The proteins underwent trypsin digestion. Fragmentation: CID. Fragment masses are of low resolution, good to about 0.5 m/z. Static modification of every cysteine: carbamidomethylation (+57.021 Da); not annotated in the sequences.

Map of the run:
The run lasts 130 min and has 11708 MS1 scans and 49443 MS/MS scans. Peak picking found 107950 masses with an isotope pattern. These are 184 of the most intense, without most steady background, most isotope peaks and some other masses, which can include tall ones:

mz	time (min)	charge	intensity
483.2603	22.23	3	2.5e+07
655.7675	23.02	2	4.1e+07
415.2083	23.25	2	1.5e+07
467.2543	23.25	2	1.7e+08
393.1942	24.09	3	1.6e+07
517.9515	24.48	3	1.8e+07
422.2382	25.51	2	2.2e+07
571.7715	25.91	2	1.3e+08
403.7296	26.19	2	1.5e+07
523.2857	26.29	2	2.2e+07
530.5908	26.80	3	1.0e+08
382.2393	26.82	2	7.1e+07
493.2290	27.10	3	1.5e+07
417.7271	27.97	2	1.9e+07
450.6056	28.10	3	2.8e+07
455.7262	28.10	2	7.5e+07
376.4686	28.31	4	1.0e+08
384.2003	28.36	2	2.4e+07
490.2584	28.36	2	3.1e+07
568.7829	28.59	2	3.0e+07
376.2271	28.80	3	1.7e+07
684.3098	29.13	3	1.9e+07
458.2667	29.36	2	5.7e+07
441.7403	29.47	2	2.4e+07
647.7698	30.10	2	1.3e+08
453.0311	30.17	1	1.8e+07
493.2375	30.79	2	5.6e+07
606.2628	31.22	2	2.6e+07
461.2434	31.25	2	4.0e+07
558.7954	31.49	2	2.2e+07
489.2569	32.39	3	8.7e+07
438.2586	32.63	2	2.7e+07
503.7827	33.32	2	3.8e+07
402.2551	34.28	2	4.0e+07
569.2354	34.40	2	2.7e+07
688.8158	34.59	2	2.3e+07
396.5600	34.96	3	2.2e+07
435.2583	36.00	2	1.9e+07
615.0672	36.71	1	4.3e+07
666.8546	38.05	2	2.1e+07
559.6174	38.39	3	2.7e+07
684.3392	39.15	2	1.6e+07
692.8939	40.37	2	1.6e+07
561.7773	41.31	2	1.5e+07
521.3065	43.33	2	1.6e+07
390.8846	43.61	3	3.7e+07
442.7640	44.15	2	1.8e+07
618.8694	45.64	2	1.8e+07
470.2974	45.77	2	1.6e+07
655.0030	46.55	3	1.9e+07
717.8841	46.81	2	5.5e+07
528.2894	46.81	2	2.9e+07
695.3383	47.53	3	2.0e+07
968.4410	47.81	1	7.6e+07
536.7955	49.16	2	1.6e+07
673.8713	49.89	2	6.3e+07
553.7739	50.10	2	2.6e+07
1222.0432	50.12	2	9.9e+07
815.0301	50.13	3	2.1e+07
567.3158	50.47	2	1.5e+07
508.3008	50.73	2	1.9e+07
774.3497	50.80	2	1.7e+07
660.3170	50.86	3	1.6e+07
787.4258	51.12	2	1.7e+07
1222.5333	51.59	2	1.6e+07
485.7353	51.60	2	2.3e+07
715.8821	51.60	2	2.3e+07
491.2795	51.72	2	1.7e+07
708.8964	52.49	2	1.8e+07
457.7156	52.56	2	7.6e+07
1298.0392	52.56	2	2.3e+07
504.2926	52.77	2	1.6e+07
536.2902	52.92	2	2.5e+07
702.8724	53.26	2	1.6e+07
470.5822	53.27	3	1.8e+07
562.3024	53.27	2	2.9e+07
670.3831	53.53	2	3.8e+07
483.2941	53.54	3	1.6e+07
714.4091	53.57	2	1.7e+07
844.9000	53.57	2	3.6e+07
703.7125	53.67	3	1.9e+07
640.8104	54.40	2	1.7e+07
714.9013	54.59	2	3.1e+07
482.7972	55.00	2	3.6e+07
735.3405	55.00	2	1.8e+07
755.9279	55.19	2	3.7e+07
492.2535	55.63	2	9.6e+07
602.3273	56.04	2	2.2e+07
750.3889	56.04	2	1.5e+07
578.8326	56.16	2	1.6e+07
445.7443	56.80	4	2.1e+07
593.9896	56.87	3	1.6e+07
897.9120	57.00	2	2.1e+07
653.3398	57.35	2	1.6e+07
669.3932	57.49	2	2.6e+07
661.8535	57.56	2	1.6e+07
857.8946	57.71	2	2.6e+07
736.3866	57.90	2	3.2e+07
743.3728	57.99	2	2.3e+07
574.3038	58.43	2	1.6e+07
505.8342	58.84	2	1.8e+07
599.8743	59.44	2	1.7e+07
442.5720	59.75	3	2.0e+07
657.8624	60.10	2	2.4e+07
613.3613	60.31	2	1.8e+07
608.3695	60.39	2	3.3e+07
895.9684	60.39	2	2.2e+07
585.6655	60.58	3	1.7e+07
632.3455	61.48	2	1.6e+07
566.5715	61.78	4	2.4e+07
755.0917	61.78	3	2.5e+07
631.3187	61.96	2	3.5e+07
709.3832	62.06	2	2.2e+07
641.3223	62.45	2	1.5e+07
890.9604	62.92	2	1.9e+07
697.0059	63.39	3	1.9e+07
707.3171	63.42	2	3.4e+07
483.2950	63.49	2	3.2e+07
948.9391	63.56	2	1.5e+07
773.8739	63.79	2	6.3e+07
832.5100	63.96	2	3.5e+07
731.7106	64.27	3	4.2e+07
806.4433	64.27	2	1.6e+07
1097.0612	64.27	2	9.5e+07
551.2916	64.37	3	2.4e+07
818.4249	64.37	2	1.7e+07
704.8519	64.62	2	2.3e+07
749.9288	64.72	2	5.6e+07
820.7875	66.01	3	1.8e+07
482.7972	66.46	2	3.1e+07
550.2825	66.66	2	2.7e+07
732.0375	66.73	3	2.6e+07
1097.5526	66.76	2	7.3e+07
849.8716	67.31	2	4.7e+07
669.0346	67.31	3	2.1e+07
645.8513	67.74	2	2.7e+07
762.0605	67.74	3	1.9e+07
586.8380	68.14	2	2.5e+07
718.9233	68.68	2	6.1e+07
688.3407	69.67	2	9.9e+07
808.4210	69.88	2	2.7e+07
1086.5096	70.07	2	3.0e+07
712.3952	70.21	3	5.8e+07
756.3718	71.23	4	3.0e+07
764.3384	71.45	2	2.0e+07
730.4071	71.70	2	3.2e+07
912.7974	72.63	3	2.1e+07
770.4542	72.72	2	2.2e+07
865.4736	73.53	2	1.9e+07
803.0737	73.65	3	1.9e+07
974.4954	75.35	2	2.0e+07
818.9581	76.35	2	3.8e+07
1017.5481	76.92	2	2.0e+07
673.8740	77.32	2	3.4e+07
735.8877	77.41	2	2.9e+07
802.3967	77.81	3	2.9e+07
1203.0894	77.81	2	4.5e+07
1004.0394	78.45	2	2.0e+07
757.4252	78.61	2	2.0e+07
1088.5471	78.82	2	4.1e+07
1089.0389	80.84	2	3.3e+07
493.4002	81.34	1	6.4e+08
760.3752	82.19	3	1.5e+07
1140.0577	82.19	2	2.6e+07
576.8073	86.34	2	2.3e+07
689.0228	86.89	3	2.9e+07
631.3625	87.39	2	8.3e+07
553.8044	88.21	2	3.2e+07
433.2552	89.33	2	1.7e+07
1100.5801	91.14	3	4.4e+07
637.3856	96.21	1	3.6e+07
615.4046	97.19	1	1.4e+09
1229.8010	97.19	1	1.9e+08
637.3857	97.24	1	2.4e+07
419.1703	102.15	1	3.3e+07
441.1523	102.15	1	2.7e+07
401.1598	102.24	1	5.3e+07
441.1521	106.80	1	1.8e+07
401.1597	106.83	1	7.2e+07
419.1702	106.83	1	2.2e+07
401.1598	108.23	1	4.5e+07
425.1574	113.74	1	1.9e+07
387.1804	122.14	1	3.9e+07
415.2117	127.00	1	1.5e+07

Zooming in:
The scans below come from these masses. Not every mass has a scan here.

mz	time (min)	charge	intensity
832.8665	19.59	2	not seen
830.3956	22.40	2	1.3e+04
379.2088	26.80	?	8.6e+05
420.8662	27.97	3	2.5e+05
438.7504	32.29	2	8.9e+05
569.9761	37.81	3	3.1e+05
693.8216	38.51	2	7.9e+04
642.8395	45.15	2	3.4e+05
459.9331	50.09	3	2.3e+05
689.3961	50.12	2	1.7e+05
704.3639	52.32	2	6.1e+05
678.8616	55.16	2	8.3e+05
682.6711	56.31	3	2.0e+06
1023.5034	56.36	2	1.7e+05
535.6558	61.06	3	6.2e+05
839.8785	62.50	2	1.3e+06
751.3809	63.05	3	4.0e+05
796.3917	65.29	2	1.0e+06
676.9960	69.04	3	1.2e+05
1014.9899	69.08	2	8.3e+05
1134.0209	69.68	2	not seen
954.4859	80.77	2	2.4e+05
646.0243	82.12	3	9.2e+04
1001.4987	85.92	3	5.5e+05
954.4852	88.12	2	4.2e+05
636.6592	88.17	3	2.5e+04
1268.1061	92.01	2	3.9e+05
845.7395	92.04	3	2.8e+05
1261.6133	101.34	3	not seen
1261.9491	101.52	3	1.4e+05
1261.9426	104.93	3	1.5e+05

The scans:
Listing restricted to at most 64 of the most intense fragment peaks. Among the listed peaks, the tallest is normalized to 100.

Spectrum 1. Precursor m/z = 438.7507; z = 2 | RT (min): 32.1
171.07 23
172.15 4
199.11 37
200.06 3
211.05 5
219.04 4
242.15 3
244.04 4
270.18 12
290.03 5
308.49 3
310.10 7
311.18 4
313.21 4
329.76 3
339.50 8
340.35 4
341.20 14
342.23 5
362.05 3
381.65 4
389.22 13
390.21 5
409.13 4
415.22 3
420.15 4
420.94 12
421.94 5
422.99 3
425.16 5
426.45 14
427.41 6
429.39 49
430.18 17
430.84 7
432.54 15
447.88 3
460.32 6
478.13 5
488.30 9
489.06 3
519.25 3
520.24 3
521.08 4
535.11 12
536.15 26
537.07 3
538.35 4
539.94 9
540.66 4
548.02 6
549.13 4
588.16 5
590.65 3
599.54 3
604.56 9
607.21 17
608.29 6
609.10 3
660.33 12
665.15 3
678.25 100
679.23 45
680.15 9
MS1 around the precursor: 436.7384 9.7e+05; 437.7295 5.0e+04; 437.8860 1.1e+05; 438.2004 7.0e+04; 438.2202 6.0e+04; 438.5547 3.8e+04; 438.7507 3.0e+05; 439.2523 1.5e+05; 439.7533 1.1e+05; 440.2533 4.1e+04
Shortlist:
1. VVAAFVDR (very high)
Peak labels: 171.07 a2, 199.11 b2, 242.15 a3, 270.18 b3, 290.03 y2, 341.20 b4, 389.22 y3, 429.39 precursor-H2O++, 488.30 b5, 519.25 y4-NH3, 536.15 y4, 537.07 y4 13C, 607.21 y5, 608.29 y5 13C, 660.33 y6-H2O, 678.25 y6, 679.23 y6 13C

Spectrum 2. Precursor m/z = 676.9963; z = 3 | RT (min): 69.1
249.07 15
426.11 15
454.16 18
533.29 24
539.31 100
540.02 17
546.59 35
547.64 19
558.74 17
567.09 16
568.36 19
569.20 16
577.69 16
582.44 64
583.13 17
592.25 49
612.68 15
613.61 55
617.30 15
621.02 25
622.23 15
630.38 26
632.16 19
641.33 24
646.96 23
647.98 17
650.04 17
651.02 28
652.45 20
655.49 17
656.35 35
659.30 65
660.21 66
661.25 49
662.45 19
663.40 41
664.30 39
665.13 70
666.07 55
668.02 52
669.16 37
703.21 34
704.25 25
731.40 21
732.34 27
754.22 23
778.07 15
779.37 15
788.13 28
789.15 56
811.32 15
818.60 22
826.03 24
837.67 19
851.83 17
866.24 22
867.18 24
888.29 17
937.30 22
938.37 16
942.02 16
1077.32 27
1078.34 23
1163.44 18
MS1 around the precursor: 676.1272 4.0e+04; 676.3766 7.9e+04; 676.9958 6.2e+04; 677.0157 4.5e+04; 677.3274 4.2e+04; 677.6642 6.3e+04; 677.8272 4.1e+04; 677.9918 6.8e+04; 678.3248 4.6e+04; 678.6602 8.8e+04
Shortlist:
1. [Gln->pyro-Glu]-QGWVLHPYQAYNNWAAK (very high)
Peak labels: 454.16 b4, 533.29 y9++, 546.59 b9++, 582.44 b10++, 663.40 y11++, 703.21 y6, 732.34 y12++, 778.07 b13++, 866.24 y7, 937.30 y8, 938.37 y8 13C, 942.02 b16++, 1163.44 b10

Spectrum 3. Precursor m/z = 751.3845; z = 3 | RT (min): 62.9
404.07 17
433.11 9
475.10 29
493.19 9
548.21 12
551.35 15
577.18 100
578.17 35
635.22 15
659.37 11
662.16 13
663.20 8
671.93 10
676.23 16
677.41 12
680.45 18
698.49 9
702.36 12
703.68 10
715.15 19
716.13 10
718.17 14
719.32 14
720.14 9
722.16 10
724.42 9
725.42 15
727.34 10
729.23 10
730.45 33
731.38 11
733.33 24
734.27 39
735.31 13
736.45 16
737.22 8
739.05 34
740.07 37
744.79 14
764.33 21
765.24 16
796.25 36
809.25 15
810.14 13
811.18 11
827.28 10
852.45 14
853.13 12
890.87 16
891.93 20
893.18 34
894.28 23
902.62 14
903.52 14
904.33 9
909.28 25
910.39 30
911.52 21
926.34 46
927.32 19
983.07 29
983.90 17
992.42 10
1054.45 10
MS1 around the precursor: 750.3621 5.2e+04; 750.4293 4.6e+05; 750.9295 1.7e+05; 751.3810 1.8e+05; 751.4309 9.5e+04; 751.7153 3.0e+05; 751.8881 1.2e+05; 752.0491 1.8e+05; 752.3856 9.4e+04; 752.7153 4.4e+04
Shortlist:
1. WTCTLFKPILVEESDGTQK (very high)
Peak labels: 433.11 y4, 548.21 y5, 635.22 y6, 662.16 b5, 680.45 b11++, 764.33 y7, 796.25 y14++, 809.25 b6 or b13++, 852.45 y15++, 893.18 y8, 894.28 y8 13C, 910.39 b15++, 983.07 y17++, 992.42 y9

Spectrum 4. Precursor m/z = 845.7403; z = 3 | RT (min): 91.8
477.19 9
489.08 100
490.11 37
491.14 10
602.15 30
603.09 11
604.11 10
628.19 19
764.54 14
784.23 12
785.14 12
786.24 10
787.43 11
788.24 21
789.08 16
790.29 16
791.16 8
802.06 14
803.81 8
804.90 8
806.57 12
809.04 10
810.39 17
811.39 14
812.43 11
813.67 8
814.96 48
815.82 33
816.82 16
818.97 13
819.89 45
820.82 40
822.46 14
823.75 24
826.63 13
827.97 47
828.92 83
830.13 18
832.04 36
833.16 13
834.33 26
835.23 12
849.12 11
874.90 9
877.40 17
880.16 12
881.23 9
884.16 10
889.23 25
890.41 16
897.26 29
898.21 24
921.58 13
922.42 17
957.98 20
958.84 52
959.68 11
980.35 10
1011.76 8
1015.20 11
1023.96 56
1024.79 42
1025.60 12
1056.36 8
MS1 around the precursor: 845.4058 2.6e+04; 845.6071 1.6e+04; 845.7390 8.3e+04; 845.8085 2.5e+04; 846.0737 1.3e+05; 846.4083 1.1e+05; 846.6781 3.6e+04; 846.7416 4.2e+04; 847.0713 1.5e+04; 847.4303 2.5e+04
Shortlist:
1. YFNPVYLFDEGSTITWIPCGR (high)
Peak labels: 489.08 y4, 490.11 y4 13C, 602.15 y5, 603.09 y5 13C, 784.23 b6, 788.24 y6, 814.96 b14-H2O++, 819.89 y14++, 823.75 b14++, 889.23 y7, 890.41 y7 13C, 897.26 b7, 957.98 y16++, 1023.96 b17++

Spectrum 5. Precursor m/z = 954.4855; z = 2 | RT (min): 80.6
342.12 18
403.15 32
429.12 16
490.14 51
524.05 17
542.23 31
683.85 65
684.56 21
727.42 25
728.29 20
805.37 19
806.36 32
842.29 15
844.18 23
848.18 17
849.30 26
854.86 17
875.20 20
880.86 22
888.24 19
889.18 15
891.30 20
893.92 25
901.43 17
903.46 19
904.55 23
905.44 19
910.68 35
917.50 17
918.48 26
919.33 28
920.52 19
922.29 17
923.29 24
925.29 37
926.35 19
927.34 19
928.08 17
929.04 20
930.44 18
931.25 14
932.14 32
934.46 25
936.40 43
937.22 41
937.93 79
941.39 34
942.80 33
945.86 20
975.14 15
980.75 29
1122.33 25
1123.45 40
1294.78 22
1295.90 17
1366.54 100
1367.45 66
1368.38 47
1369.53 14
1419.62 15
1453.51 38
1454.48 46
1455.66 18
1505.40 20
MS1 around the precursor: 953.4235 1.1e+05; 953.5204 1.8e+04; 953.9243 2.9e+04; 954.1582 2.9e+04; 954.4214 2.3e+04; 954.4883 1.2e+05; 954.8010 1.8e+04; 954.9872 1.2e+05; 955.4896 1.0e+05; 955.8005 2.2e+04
Shortlist:
1. LLDISPFGLM[Oxidation]DSLSPMR (high)
Peak labels: 342.12 b3, 403.15 y3, 490.14 y4, 542.23 b5, 683.85 y12++, 727.42 y13++, 805.37 y7, 1122.33 y10, 1366.54 y12, 1367.45 y12 13C, 1453.51 y13

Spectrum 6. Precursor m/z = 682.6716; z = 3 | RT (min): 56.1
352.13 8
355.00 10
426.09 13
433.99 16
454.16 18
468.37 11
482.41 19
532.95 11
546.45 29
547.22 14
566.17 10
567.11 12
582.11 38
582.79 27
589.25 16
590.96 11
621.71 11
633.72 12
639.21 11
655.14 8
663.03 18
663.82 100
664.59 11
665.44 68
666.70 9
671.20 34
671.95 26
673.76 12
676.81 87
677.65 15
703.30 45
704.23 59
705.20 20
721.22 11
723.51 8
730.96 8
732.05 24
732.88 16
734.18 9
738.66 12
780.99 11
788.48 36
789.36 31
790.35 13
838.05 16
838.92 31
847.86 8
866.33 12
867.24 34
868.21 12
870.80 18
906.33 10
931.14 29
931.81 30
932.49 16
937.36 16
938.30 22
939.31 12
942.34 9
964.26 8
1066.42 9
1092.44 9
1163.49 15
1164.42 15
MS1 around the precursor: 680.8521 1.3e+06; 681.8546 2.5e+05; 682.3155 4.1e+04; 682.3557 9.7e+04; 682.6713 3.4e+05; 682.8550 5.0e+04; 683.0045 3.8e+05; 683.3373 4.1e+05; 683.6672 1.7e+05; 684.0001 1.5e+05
Relative to scan 2, the neutral mass is about 17.03 Da heavier. Shared peaks include that scan's y6, y7, y8 and y12++. Shifted by that mass, divided by the ion's charge: scan 2's b10++ to 590.96.
Shortlist:
1. QGWVLHPYQAYNNWAAK (very high)
Peak labels: 546.45 b9-H2O++, 589.25 y5, 590.96 b10++, 676.81 precursor-H2O+++, 703.30 y6, 732.05 y12++, 788.48 y13++, 838.05 y14++, 866.33 y7, 931.14 y15++, 937.36 y8

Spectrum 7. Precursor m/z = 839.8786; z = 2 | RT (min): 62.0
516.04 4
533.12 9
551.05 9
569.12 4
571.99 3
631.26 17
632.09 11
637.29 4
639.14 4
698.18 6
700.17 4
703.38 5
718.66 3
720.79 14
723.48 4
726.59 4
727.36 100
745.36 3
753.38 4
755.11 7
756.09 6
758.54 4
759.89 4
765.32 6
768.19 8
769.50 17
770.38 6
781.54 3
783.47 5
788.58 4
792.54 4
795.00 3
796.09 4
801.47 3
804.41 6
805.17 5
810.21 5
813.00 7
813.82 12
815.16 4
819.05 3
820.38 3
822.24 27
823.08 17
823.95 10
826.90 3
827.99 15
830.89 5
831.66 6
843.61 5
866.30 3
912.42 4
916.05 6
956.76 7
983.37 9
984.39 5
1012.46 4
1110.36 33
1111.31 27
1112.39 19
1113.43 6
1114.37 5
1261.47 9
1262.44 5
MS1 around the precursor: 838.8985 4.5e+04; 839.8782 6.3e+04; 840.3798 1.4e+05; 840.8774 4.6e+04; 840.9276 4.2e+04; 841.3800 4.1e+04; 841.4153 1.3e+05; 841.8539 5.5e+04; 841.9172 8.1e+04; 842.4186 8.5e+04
Shortlist: unknown

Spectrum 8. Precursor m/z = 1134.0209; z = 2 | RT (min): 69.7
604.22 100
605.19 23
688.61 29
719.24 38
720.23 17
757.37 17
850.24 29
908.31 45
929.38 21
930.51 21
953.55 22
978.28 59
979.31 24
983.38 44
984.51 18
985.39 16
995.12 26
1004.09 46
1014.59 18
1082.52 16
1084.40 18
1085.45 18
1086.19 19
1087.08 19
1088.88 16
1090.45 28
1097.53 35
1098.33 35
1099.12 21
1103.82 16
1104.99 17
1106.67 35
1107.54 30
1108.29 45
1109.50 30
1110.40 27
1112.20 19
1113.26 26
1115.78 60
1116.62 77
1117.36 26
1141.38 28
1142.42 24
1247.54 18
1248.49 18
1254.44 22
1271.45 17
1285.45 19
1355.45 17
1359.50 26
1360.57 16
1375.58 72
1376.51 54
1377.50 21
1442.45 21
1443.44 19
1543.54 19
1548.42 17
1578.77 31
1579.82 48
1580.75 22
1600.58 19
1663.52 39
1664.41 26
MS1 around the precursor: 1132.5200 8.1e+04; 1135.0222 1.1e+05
Shortlist:
1. IFFGSDGTSTLYQMDPQTMK (very high)
Peak labels: 604.22 y5, 605.19 y5 13C, 719.24 y6, 720.23 y6 13C, 850.24 y7, 978.28 y8, 979.31 y8 13C, 1004.09 y18++, 1141.38 y9, 1142.42 y9 13C, 1254.44 y10, 1271.45 b12-H2O, 1355.45 y11, 1442.45 y12, 1443.44 y12 13C, 1543.54 y13, 1600.58 y14, 1663.52 b15, 1664.41 b15 13C

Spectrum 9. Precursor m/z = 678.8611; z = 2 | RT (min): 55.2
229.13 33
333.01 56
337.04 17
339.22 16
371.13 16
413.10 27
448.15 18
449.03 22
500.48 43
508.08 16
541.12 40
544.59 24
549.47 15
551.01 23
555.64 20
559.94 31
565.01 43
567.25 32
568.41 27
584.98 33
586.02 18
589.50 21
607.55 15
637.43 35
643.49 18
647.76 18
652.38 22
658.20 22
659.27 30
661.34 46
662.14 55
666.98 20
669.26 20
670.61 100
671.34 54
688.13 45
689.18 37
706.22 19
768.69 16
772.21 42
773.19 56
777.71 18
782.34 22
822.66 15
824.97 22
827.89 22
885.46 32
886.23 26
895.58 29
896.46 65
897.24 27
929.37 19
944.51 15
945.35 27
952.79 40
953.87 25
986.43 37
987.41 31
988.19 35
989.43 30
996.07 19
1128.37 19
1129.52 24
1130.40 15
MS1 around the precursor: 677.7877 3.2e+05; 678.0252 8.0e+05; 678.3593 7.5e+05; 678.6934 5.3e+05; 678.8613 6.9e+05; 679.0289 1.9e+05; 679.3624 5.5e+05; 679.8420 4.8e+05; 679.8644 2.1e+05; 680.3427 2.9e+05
Shortlist:
1. VEAATINPIDWK (very high)
Peak labels: 229.13 b2, 333.01 y2, 371.13 b4, 448.15 y3, 565.01 y10++, 658.20 y5, 772.21 y6, 885.46 y7, 986.43 y8, 1128.37 y10

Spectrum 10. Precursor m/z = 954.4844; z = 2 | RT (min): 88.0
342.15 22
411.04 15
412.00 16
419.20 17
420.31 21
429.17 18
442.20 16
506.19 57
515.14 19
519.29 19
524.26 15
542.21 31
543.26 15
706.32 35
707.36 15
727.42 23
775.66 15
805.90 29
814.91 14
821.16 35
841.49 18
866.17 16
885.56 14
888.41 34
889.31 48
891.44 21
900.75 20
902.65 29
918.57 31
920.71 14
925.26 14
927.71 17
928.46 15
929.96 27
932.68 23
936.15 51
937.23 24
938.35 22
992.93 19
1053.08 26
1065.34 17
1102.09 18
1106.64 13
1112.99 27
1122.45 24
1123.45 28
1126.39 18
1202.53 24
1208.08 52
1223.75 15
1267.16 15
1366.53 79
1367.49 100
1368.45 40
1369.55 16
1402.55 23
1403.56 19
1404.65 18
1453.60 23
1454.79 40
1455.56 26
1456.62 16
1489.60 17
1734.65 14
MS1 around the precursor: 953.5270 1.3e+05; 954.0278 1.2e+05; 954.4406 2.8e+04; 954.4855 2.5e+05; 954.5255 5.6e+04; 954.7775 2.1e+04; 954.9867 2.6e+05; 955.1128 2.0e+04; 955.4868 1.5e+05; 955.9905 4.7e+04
Same precursor as scan 5, but 7 min later. A modification may sit on another residue here, which would move the fragments between the two sites. The peaks in common include that scan's b3, b5, y10, y12, y13 and y13++.
Shortlist:
1. LLDISPFGLMDSLSPM[Oxidation]R (very high)
Peak labels: 342.15 b3, 419.20 y3, 506.19 y4, 524.26 b5-H2O, 542.21 b5, 543.26 b5 13C, 706.32 y6, 707.36 y6 13C, 727.42 y13++, 821.16 y7, 841.49 y15++, 928.46 a9, 1065.34 y9, 1122.45 y10, 1202.53 b11, 1366.53 y12, 1402.55 b13, 1403.56 b13 13C, 1453.60 y13, 1489.60 b14

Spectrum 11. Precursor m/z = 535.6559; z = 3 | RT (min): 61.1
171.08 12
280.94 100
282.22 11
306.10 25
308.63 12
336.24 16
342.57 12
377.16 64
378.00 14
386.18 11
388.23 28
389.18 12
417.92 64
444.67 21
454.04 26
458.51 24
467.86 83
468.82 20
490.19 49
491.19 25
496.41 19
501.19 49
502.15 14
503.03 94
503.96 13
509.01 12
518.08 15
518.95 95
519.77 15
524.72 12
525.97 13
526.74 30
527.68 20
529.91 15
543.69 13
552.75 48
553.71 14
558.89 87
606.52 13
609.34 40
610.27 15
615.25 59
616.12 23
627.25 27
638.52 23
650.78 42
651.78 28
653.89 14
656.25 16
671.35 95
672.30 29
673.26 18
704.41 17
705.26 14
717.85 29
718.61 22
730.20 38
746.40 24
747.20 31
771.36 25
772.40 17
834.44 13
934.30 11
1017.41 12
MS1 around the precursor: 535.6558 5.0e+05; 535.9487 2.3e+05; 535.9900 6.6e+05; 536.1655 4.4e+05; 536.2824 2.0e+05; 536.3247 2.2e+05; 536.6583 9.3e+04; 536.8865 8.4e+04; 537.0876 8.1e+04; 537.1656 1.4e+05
Shortlist:
1. LGIRPFSYGLIIQK (very high)
Peak labels: 171.08 b2, 336.24 y6++, 377.16 b7-H2O++, 386.18 b7++, 388.23 y3, 417.92 y7++, 467.86 b8++, 496.41 b9++, 501.19 y4, 502.15 y4 13C, 529.91 precursor-H2O+++, 552.75 b10++, 609.34 b11++, 671.35 y6, 672.30 y6 13C, 717.85 y12++, 730.20 b13++, 746.40 y13++, 771.36 b7, 834.44 y7, 934.30 b8

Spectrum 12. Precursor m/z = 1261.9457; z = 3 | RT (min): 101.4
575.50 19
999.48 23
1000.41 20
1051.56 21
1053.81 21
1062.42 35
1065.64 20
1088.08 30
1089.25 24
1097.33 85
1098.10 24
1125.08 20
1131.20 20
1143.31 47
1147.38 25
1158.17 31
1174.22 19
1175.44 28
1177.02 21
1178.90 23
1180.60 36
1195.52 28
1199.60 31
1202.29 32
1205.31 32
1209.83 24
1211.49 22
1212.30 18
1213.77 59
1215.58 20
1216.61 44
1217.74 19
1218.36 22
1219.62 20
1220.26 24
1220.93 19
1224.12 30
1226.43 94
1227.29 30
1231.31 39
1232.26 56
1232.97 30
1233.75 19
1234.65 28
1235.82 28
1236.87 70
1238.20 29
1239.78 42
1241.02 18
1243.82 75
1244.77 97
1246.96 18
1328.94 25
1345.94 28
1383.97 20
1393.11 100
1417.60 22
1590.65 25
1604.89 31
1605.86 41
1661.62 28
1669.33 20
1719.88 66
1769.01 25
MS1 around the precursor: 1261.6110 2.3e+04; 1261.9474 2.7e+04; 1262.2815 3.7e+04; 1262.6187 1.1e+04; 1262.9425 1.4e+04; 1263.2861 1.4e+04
Shortlist:
1. DLPN[Deamidated]GGLANVAATVMNLHGFEAPSDYEPTLIEVVDN (low)
2. DLPNGGLANVAATVMN[Deamidated]LHGFEAPSDYEPTLIEVVDN (very low)
3. DLPNGGLAN[Deamidated]VAATVMNLHGFEAPSDYEPTLIEVVDN (very low)
4. DLPNGGLANVAATVMNLHGFEAPSDYEPTLIEVVDN isolated at M+1 (very low)
Peak labels, taking the likeliest candidate: 575.50 y5, 999.48 y9, 1062.42 b21++, 1097.33 b22++, 1195.52 b13, 1238.20 b25-H2O++, 1246.96 b25++, 1328.94 b26++, 1345.94 y24++, 1393.11 b27++, 1590.65 y14, 1661.62 y15, 1769.01 b34++

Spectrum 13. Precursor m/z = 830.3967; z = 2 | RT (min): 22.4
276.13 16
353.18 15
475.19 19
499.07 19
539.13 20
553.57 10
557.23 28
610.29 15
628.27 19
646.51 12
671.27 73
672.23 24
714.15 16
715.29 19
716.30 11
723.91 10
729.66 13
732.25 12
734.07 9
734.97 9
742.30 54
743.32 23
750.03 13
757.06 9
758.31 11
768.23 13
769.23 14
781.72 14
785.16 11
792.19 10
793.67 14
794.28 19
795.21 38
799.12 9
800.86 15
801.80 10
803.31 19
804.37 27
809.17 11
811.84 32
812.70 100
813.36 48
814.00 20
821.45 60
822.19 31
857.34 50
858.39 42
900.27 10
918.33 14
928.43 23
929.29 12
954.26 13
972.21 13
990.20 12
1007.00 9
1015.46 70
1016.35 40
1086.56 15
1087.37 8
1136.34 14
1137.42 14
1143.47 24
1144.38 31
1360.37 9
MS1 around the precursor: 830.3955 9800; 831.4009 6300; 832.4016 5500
Shortlist:
1. QTASEGASADAPVAQEK (very high)
Peak labels: 276.13 y2, 475.19 y4, 499.07 b5-H2O, 557.23 y5-NH3 or b6-NH3, 628.27 b7-NH3, 671.27 y6, 672.23 y6 13C, 714.15 b8-H2O, 715.29 b8-NH3, 716.30 b8-NH3 13C, 732.25 b8, 742.30 y7, 743.32 y7 13C, 785.16 b9-H2O, 803.31 b9, 821.45 precursor-H2O++, 822.19 precursor-NH3++, 857.34 y8, 900.27 b10-H2O, 918.33 b10, 928.43 y9, 929.29 y9 13C, 972.21 b11-NH3, 1015.46 y10, 1016.35 y10 13C, 1143.47 y12

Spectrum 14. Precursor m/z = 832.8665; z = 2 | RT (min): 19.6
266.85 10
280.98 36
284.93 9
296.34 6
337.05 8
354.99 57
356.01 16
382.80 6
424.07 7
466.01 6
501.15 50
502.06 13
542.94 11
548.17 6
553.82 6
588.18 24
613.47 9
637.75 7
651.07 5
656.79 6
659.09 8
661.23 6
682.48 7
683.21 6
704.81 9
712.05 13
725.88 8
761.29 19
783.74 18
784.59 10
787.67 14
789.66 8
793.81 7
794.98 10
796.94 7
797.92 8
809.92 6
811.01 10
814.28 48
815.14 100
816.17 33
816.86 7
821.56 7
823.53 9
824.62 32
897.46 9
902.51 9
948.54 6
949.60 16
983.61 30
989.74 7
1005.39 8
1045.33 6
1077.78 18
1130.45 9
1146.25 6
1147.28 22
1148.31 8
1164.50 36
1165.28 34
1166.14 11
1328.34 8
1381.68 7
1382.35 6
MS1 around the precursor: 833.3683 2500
Shortlist:
1. QGVSESESDSASPEQK (high)
Peak labels: 284.93 b3, 354.99 b4-NH3, 356.01 b4-NH3 13C, 501.15 y4 or b5, 588.18 b6 or y5, 824.62 precursor-NH3++, 948.54 y9, 1147.28 b12-NH3 or y11-NH3, 1164.50 y11

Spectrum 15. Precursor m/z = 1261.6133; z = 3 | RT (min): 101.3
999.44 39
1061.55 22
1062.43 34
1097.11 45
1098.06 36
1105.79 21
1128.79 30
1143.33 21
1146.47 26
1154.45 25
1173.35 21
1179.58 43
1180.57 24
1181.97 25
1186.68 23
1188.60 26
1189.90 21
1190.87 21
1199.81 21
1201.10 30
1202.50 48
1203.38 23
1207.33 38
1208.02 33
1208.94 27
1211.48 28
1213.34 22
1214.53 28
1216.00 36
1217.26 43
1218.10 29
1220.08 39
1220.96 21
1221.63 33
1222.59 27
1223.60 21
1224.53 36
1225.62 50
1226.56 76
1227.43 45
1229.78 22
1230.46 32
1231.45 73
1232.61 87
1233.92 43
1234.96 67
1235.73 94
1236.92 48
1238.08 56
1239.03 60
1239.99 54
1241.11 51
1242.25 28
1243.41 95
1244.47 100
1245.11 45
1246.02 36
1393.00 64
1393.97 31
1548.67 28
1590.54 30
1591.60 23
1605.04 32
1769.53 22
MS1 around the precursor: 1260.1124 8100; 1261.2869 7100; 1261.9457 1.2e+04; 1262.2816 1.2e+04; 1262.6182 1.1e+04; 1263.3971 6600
Shortlist:
1. DLPNGGLANVAATVMNLHGFEAPSDYEPTLIEVVDN (high)
Peak labels: 999.44 y9, 1061.55 b21++, 1097.11 b22++, 1128.79 y10, 1393.00 b27++, 1548.67 b30++, 1590.54 y14, 1591.60 y14 13C, 1605.04 b31++

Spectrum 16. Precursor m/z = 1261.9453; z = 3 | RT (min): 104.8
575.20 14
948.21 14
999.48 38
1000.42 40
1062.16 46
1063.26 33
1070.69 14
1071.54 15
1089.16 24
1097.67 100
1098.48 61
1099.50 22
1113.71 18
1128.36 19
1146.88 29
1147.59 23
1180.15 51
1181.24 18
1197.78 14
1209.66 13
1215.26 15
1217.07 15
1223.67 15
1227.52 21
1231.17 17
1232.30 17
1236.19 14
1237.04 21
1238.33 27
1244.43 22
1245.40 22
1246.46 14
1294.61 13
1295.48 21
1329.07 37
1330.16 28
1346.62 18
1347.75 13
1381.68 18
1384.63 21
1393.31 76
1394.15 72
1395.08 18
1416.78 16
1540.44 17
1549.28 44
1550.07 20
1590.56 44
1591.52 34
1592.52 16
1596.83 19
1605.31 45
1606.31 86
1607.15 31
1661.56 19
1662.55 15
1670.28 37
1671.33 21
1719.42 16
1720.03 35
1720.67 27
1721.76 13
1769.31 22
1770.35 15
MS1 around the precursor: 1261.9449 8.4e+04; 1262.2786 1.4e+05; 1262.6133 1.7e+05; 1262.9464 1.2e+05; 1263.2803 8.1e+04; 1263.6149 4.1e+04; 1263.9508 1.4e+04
Compared with scan 15, this peptide measures about 1.00 Da heavier. Shared peaks include scan 15's b27++, b31++, y9, y10 and y14.
Shortlist:
1. DLPN[Deamidated]GGLANVAATVMNLHGFEAPSDYEPTLIEVVDN (low)
2. DLPNGGLAN[Deamidated]VAATVMNLHGFEAPSDYEPTLIEVVDN (very low)
The site of the modification is ambiguous.
Peak labels, taking the likeliest candidate: 575.20 y5, 999.48 y9, 1062.16 b21++, 1097.67 b22++, 1128.36 y10, 1180.15 y21++, 1238.33 b25-H2O++, 1245.40 y22++, 1294.61 b14, 1295.48 y23++, 1329.07 b26++, 1393.31 b27++, 1416.78 y26++, 1590.56 y14, 1591.52 y14 13C, 1605.31 b31++, 1670.28 b32++, 1719.42 b33++, 1769.31 b34++ or y34-H2O++

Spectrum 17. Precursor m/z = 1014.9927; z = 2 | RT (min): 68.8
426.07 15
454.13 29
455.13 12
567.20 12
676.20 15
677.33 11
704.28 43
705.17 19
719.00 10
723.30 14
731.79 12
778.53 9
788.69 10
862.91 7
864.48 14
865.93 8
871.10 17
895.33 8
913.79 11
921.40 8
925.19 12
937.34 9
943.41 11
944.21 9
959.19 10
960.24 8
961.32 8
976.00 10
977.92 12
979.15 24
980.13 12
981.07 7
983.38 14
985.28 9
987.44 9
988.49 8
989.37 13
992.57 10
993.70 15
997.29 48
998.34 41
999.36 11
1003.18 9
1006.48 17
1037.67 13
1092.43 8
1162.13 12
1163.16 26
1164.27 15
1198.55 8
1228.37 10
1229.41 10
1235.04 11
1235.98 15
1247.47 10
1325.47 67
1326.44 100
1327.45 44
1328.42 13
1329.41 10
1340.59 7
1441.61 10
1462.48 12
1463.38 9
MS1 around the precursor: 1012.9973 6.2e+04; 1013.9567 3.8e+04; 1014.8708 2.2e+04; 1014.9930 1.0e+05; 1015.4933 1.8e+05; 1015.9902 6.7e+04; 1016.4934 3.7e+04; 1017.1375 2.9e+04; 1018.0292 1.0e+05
Shortlist:
1. [Gln->pyro-Glu]-QGWVLHPYQAYNNWAAK (very high)
Peak labels: 426.07 a4, 454.13 b4, 455.13 b4 13C, 567.20 b5, 676.20 a6, 704.28 b6, 705.17 b6 13C, 731.79 y12++, 937.34 y8, 1092.43 b9, 1228.37 y10, 1325.47 y11, 1326.44 b11, 1327.45 b11 13C, 1462.48 y12, 1463.38 y12 13C

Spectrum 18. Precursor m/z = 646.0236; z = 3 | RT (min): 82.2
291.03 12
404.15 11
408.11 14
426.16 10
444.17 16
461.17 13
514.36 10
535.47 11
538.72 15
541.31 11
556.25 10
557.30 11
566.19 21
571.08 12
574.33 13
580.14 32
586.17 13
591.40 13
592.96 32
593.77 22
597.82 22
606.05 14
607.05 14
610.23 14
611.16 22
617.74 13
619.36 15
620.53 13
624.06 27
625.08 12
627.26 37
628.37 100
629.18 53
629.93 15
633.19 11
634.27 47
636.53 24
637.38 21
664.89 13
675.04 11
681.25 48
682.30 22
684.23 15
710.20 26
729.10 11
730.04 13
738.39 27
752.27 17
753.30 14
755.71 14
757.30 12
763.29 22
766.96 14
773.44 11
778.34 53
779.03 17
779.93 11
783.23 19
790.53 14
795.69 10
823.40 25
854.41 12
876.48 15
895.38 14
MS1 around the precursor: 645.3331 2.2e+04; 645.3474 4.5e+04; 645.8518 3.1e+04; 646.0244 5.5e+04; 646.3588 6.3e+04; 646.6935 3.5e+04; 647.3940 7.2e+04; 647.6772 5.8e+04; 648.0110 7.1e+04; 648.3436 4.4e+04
Shortlist:
1. IASSVLLVAGAMAAGYGLGSK (very high)
Peak labels: 291.03 y3, 404.15 y4, 461.17 y5, 557.30 b12++, 592.96 b13++, 624.06 y6, 625.08 y6 13C, 627.26 y14++, 628.37 b14++, 681.25 y7, 682.30 y7 13C, 684.23 b7, 738.39 b16++, 752.27 y8, 766.96 b17++, 823.40 y9 or b18++, 854.41 b9, 876.48 y19++, 895.38 b20++

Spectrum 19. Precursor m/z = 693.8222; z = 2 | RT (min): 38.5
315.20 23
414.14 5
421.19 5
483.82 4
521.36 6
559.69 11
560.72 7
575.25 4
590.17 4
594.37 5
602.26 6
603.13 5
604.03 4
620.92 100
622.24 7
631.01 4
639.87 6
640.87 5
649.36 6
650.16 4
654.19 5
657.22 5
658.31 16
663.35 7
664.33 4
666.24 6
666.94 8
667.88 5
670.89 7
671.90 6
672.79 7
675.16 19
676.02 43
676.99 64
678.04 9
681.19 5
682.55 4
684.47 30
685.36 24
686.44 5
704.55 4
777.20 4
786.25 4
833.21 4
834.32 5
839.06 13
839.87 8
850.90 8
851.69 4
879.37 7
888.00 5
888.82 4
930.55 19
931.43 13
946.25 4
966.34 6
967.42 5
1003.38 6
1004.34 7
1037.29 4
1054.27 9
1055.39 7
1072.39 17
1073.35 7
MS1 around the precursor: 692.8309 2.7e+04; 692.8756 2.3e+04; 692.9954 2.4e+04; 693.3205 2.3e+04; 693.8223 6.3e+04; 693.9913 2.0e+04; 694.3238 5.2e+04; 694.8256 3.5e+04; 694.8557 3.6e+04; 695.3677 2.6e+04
Shortlist:
1. YDAASGCFTVPAK (high)
Peak labels: 315.20 y3, 414.14 y4, 421.19 b4, 684.47 precursor-H2O++, 879.37 y8, 966.34 y9, 1054.27 b10-H2O, 1055.39 b10-H2O 13C, 1072.39 b10, 1073.35 b10 13C

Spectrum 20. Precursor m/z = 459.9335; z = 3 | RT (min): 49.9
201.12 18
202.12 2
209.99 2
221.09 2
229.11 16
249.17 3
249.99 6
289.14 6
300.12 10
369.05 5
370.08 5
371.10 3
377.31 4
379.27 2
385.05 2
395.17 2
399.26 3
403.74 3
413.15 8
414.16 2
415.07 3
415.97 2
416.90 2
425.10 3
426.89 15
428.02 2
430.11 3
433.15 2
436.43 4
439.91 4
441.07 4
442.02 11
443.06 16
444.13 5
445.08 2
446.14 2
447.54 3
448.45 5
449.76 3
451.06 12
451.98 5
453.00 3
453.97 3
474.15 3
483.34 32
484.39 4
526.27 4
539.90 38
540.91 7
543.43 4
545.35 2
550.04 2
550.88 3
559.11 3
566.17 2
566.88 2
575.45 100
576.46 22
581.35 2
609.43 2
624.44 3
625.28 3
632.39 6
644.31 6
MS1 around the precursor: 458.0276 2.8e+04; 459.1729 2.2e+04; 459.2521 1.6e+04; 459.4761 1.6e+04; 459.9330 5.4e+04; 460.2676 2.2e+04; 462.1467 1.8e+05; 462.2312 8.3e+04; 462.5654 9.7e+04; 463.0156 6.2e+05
Shortlist:
1. DLAILVHGPSVTR (very high)
Peak labels: 201.12 a2, 229.11 b2, 300.12 b3, 413.15 b4, 414.16 b4 13C, 426.89 y8++, 483.34 y9++, 526.27 b5, 539.90 y10++, 575.45 y11++

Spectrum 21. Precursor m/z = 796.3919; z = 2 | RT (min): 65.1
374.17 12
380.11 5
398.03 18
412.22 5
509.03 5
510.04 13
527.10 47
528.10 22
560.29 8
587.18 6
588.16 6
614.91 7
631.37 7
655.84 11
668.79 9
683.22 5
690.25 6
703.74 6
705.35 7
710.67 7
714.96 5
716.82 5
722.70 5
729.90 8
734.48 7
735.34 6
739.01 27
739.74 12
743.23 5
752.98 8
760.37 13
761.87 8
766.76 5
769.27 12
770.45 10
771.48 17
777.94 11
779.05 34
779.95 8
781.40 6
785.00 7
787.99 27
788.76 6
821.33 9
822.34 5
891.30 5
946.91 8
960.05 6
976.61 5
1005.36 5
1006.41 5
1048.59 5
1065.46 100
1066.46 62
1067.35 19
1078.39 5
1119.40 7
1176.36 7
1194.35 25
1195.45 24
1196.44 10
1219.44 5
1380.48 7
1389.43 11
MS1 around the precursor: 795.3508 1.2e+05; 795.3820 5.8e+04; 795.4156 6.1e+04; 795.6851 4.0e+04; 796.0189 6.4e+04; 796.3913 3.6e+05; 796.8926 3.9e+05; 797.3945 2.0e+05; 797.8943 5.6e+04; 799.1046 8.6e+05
Shortlist:
1. DPGQEPFSFNVGLGK (very high)
Peak labels: 374.17 y4, 380.11 b4-H2O, 398.03 b4, 509.03 b5-H2O, 510.04 b5-NH3, 527.10 b5, 528.10 b5 13C, 587.18 y6, 690.25 y13++, 729.90 y14-H2O++, 739.01 y14++, 743.23 a7, 821.33 y8, 822.34 y8 13C, 1005.36 b9, 1065.46 y10, 1066.46 y10 13C, 1119.40 b10

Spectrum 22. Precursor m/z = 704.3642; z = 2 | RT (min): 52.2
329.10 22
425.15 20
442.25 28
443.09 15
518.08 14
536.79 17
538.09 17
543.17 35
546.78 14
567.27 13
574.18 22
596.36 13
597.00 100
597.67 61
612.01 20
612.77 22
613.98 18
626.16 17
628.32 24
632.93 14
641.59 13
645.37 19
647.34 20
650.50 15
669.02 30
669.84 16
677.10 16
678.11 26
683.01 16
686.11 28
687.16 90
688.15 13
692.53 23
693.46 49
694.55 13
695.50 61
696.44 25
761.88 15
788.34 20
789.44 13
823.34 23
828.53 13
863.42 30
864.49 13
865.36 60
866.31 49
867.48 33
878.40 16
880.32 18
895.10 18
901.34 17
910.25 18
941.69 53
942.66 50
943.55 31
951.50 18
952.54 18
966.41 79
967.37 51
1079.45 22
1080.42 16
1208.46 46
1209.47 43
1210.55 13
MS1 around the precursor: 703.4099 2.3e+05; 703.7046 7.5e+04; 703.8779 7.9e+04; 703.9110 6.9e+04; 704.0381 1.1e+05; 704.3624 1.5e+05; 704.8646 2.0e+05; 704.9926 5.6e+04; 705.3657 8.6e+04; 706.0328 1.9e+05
Shortlist:
1. AQEITPVMLDYK (very high)
Peak labels: 329.10 b3, 425.15 y3 or b4-NH3, 442.25 b4, 538.09 y4, 543.17 b5, 669.02 y11++, 695.50 precursor-H2O++, 865.36 y7, 966.41 y8, 967.37 y8 13C, 1079.45 y9, 1208.46 y10, 1209.47 y10 13C

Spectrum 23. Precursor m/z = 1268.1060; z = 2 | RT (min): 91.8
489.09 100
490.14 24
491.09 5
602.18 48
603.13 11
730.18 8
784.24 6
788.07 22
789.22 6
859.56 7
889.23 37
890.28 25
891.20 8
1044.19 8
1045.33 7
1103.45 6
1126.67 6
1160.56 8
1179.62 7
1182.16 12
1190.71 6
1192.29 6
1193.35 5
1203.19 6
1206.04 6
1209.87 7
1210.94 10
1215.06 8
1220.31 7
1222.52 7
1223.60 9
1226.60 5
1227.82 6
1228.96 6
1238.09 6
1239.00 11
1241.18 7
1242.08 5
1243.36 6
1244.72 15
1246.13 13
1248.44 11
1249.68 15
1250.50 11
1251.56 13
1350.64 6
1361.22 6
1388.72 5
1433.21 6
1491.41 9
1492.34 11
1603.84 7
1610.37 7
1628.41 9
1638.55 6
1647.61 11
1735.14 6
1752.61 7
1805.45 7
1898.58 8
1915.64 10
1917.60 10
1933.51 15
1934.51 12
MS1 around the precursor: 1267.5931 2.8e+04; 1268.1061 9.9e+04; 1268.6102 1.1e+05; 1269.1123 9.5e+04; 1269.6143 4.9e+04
Same neutral mass as scan 4, in a different charge state and at about the same time. Shared peaks include scan 4's b6, y4, y5, y6 and y7.
Shortlist:
1. YFNPVYLFDEGSTITWIPCGR (high)
Peak labels: 489.09 y4, 490.14 y4 13C, 602.18 y5, 784.24 b6, 788.07 y6, 789.22 y6 13C, 889.23 y7, 890.28 y7 13C, 1044.19 b8, 1103.45 y9, 1491.41 y13, 1628.41 b14-H2O, 1638.55 y14, 1915.64 b16-H2O, 1933.51 b16, 1934.51 b16 13C

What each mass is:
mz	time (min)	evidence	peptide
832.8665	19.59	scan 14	QGVSESESDSASPEQK
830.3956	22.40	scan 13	QTASEGASADAPVAQEK
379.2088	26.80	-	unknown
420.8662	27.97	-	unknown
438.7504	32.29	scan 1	VVAAFVDR
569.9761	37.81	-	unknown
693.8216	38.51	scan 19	YDAASGCFTVPAK
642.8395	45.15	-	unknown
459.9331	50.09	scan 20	DLAILVHGPSVTR
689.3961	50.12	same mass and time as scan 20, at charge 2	DLAILVHGPSVTR
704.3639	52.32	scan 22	AQEITPVMLDYK
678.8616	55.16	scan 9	VEAATINPIDWK
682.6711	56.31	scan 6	QGWVLHPYQAYNNWAAK
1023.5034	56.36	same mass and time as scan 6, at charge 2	QGWVLHPYQAYNNWAAK
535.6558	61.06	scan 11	LGIRPFSYGLIIQK
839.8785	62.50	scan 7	unknown
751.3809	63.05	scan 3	WTCTLFKPILVEESDGTQK
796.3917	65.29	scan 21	DPGQEPFSFNVGLGK
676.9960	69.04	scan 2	[Gln->pyro-Glu]-QGWVLHPYQAYNNWAAK
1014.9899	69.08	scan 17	[Gln->pyro-Glu]-QGWVLHPYQAYNNWAAK
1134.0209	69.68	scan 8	IFFGSDGTSTLYQMDPQTMK
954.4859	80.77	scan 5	LLDISPFGLM[Oxidation]DSLSPMR
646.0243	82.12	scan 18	IASSVLLVAGAMAAGYGLGSK
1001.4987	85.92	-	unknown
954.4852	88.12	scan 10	LLDISPFGLMDSLSPM[Oxidation]R
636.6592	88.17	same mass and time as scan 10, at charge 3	LLDISPFGLMDSLSPM[Oxidation]R
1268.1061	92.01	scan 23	YFNPVYLFDEGSTITWIPCGR
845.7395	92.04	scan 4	YFNPVYLFDEGSTITWIPCGR
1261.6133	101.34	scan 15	DLPNGGLANVAATVMNLHGFEAPSDYEPTLIEVVDN
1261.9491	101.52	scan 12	DLPN[Deamidated]GGLANVAATVMNLHGFEAPSDYEPTLIEVVDN (only a guess)
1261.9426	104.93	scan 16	DLPN[Deamidated]GGLANVAATVMNLHGFEAPSDYEPTLIEVVDN (uncertain)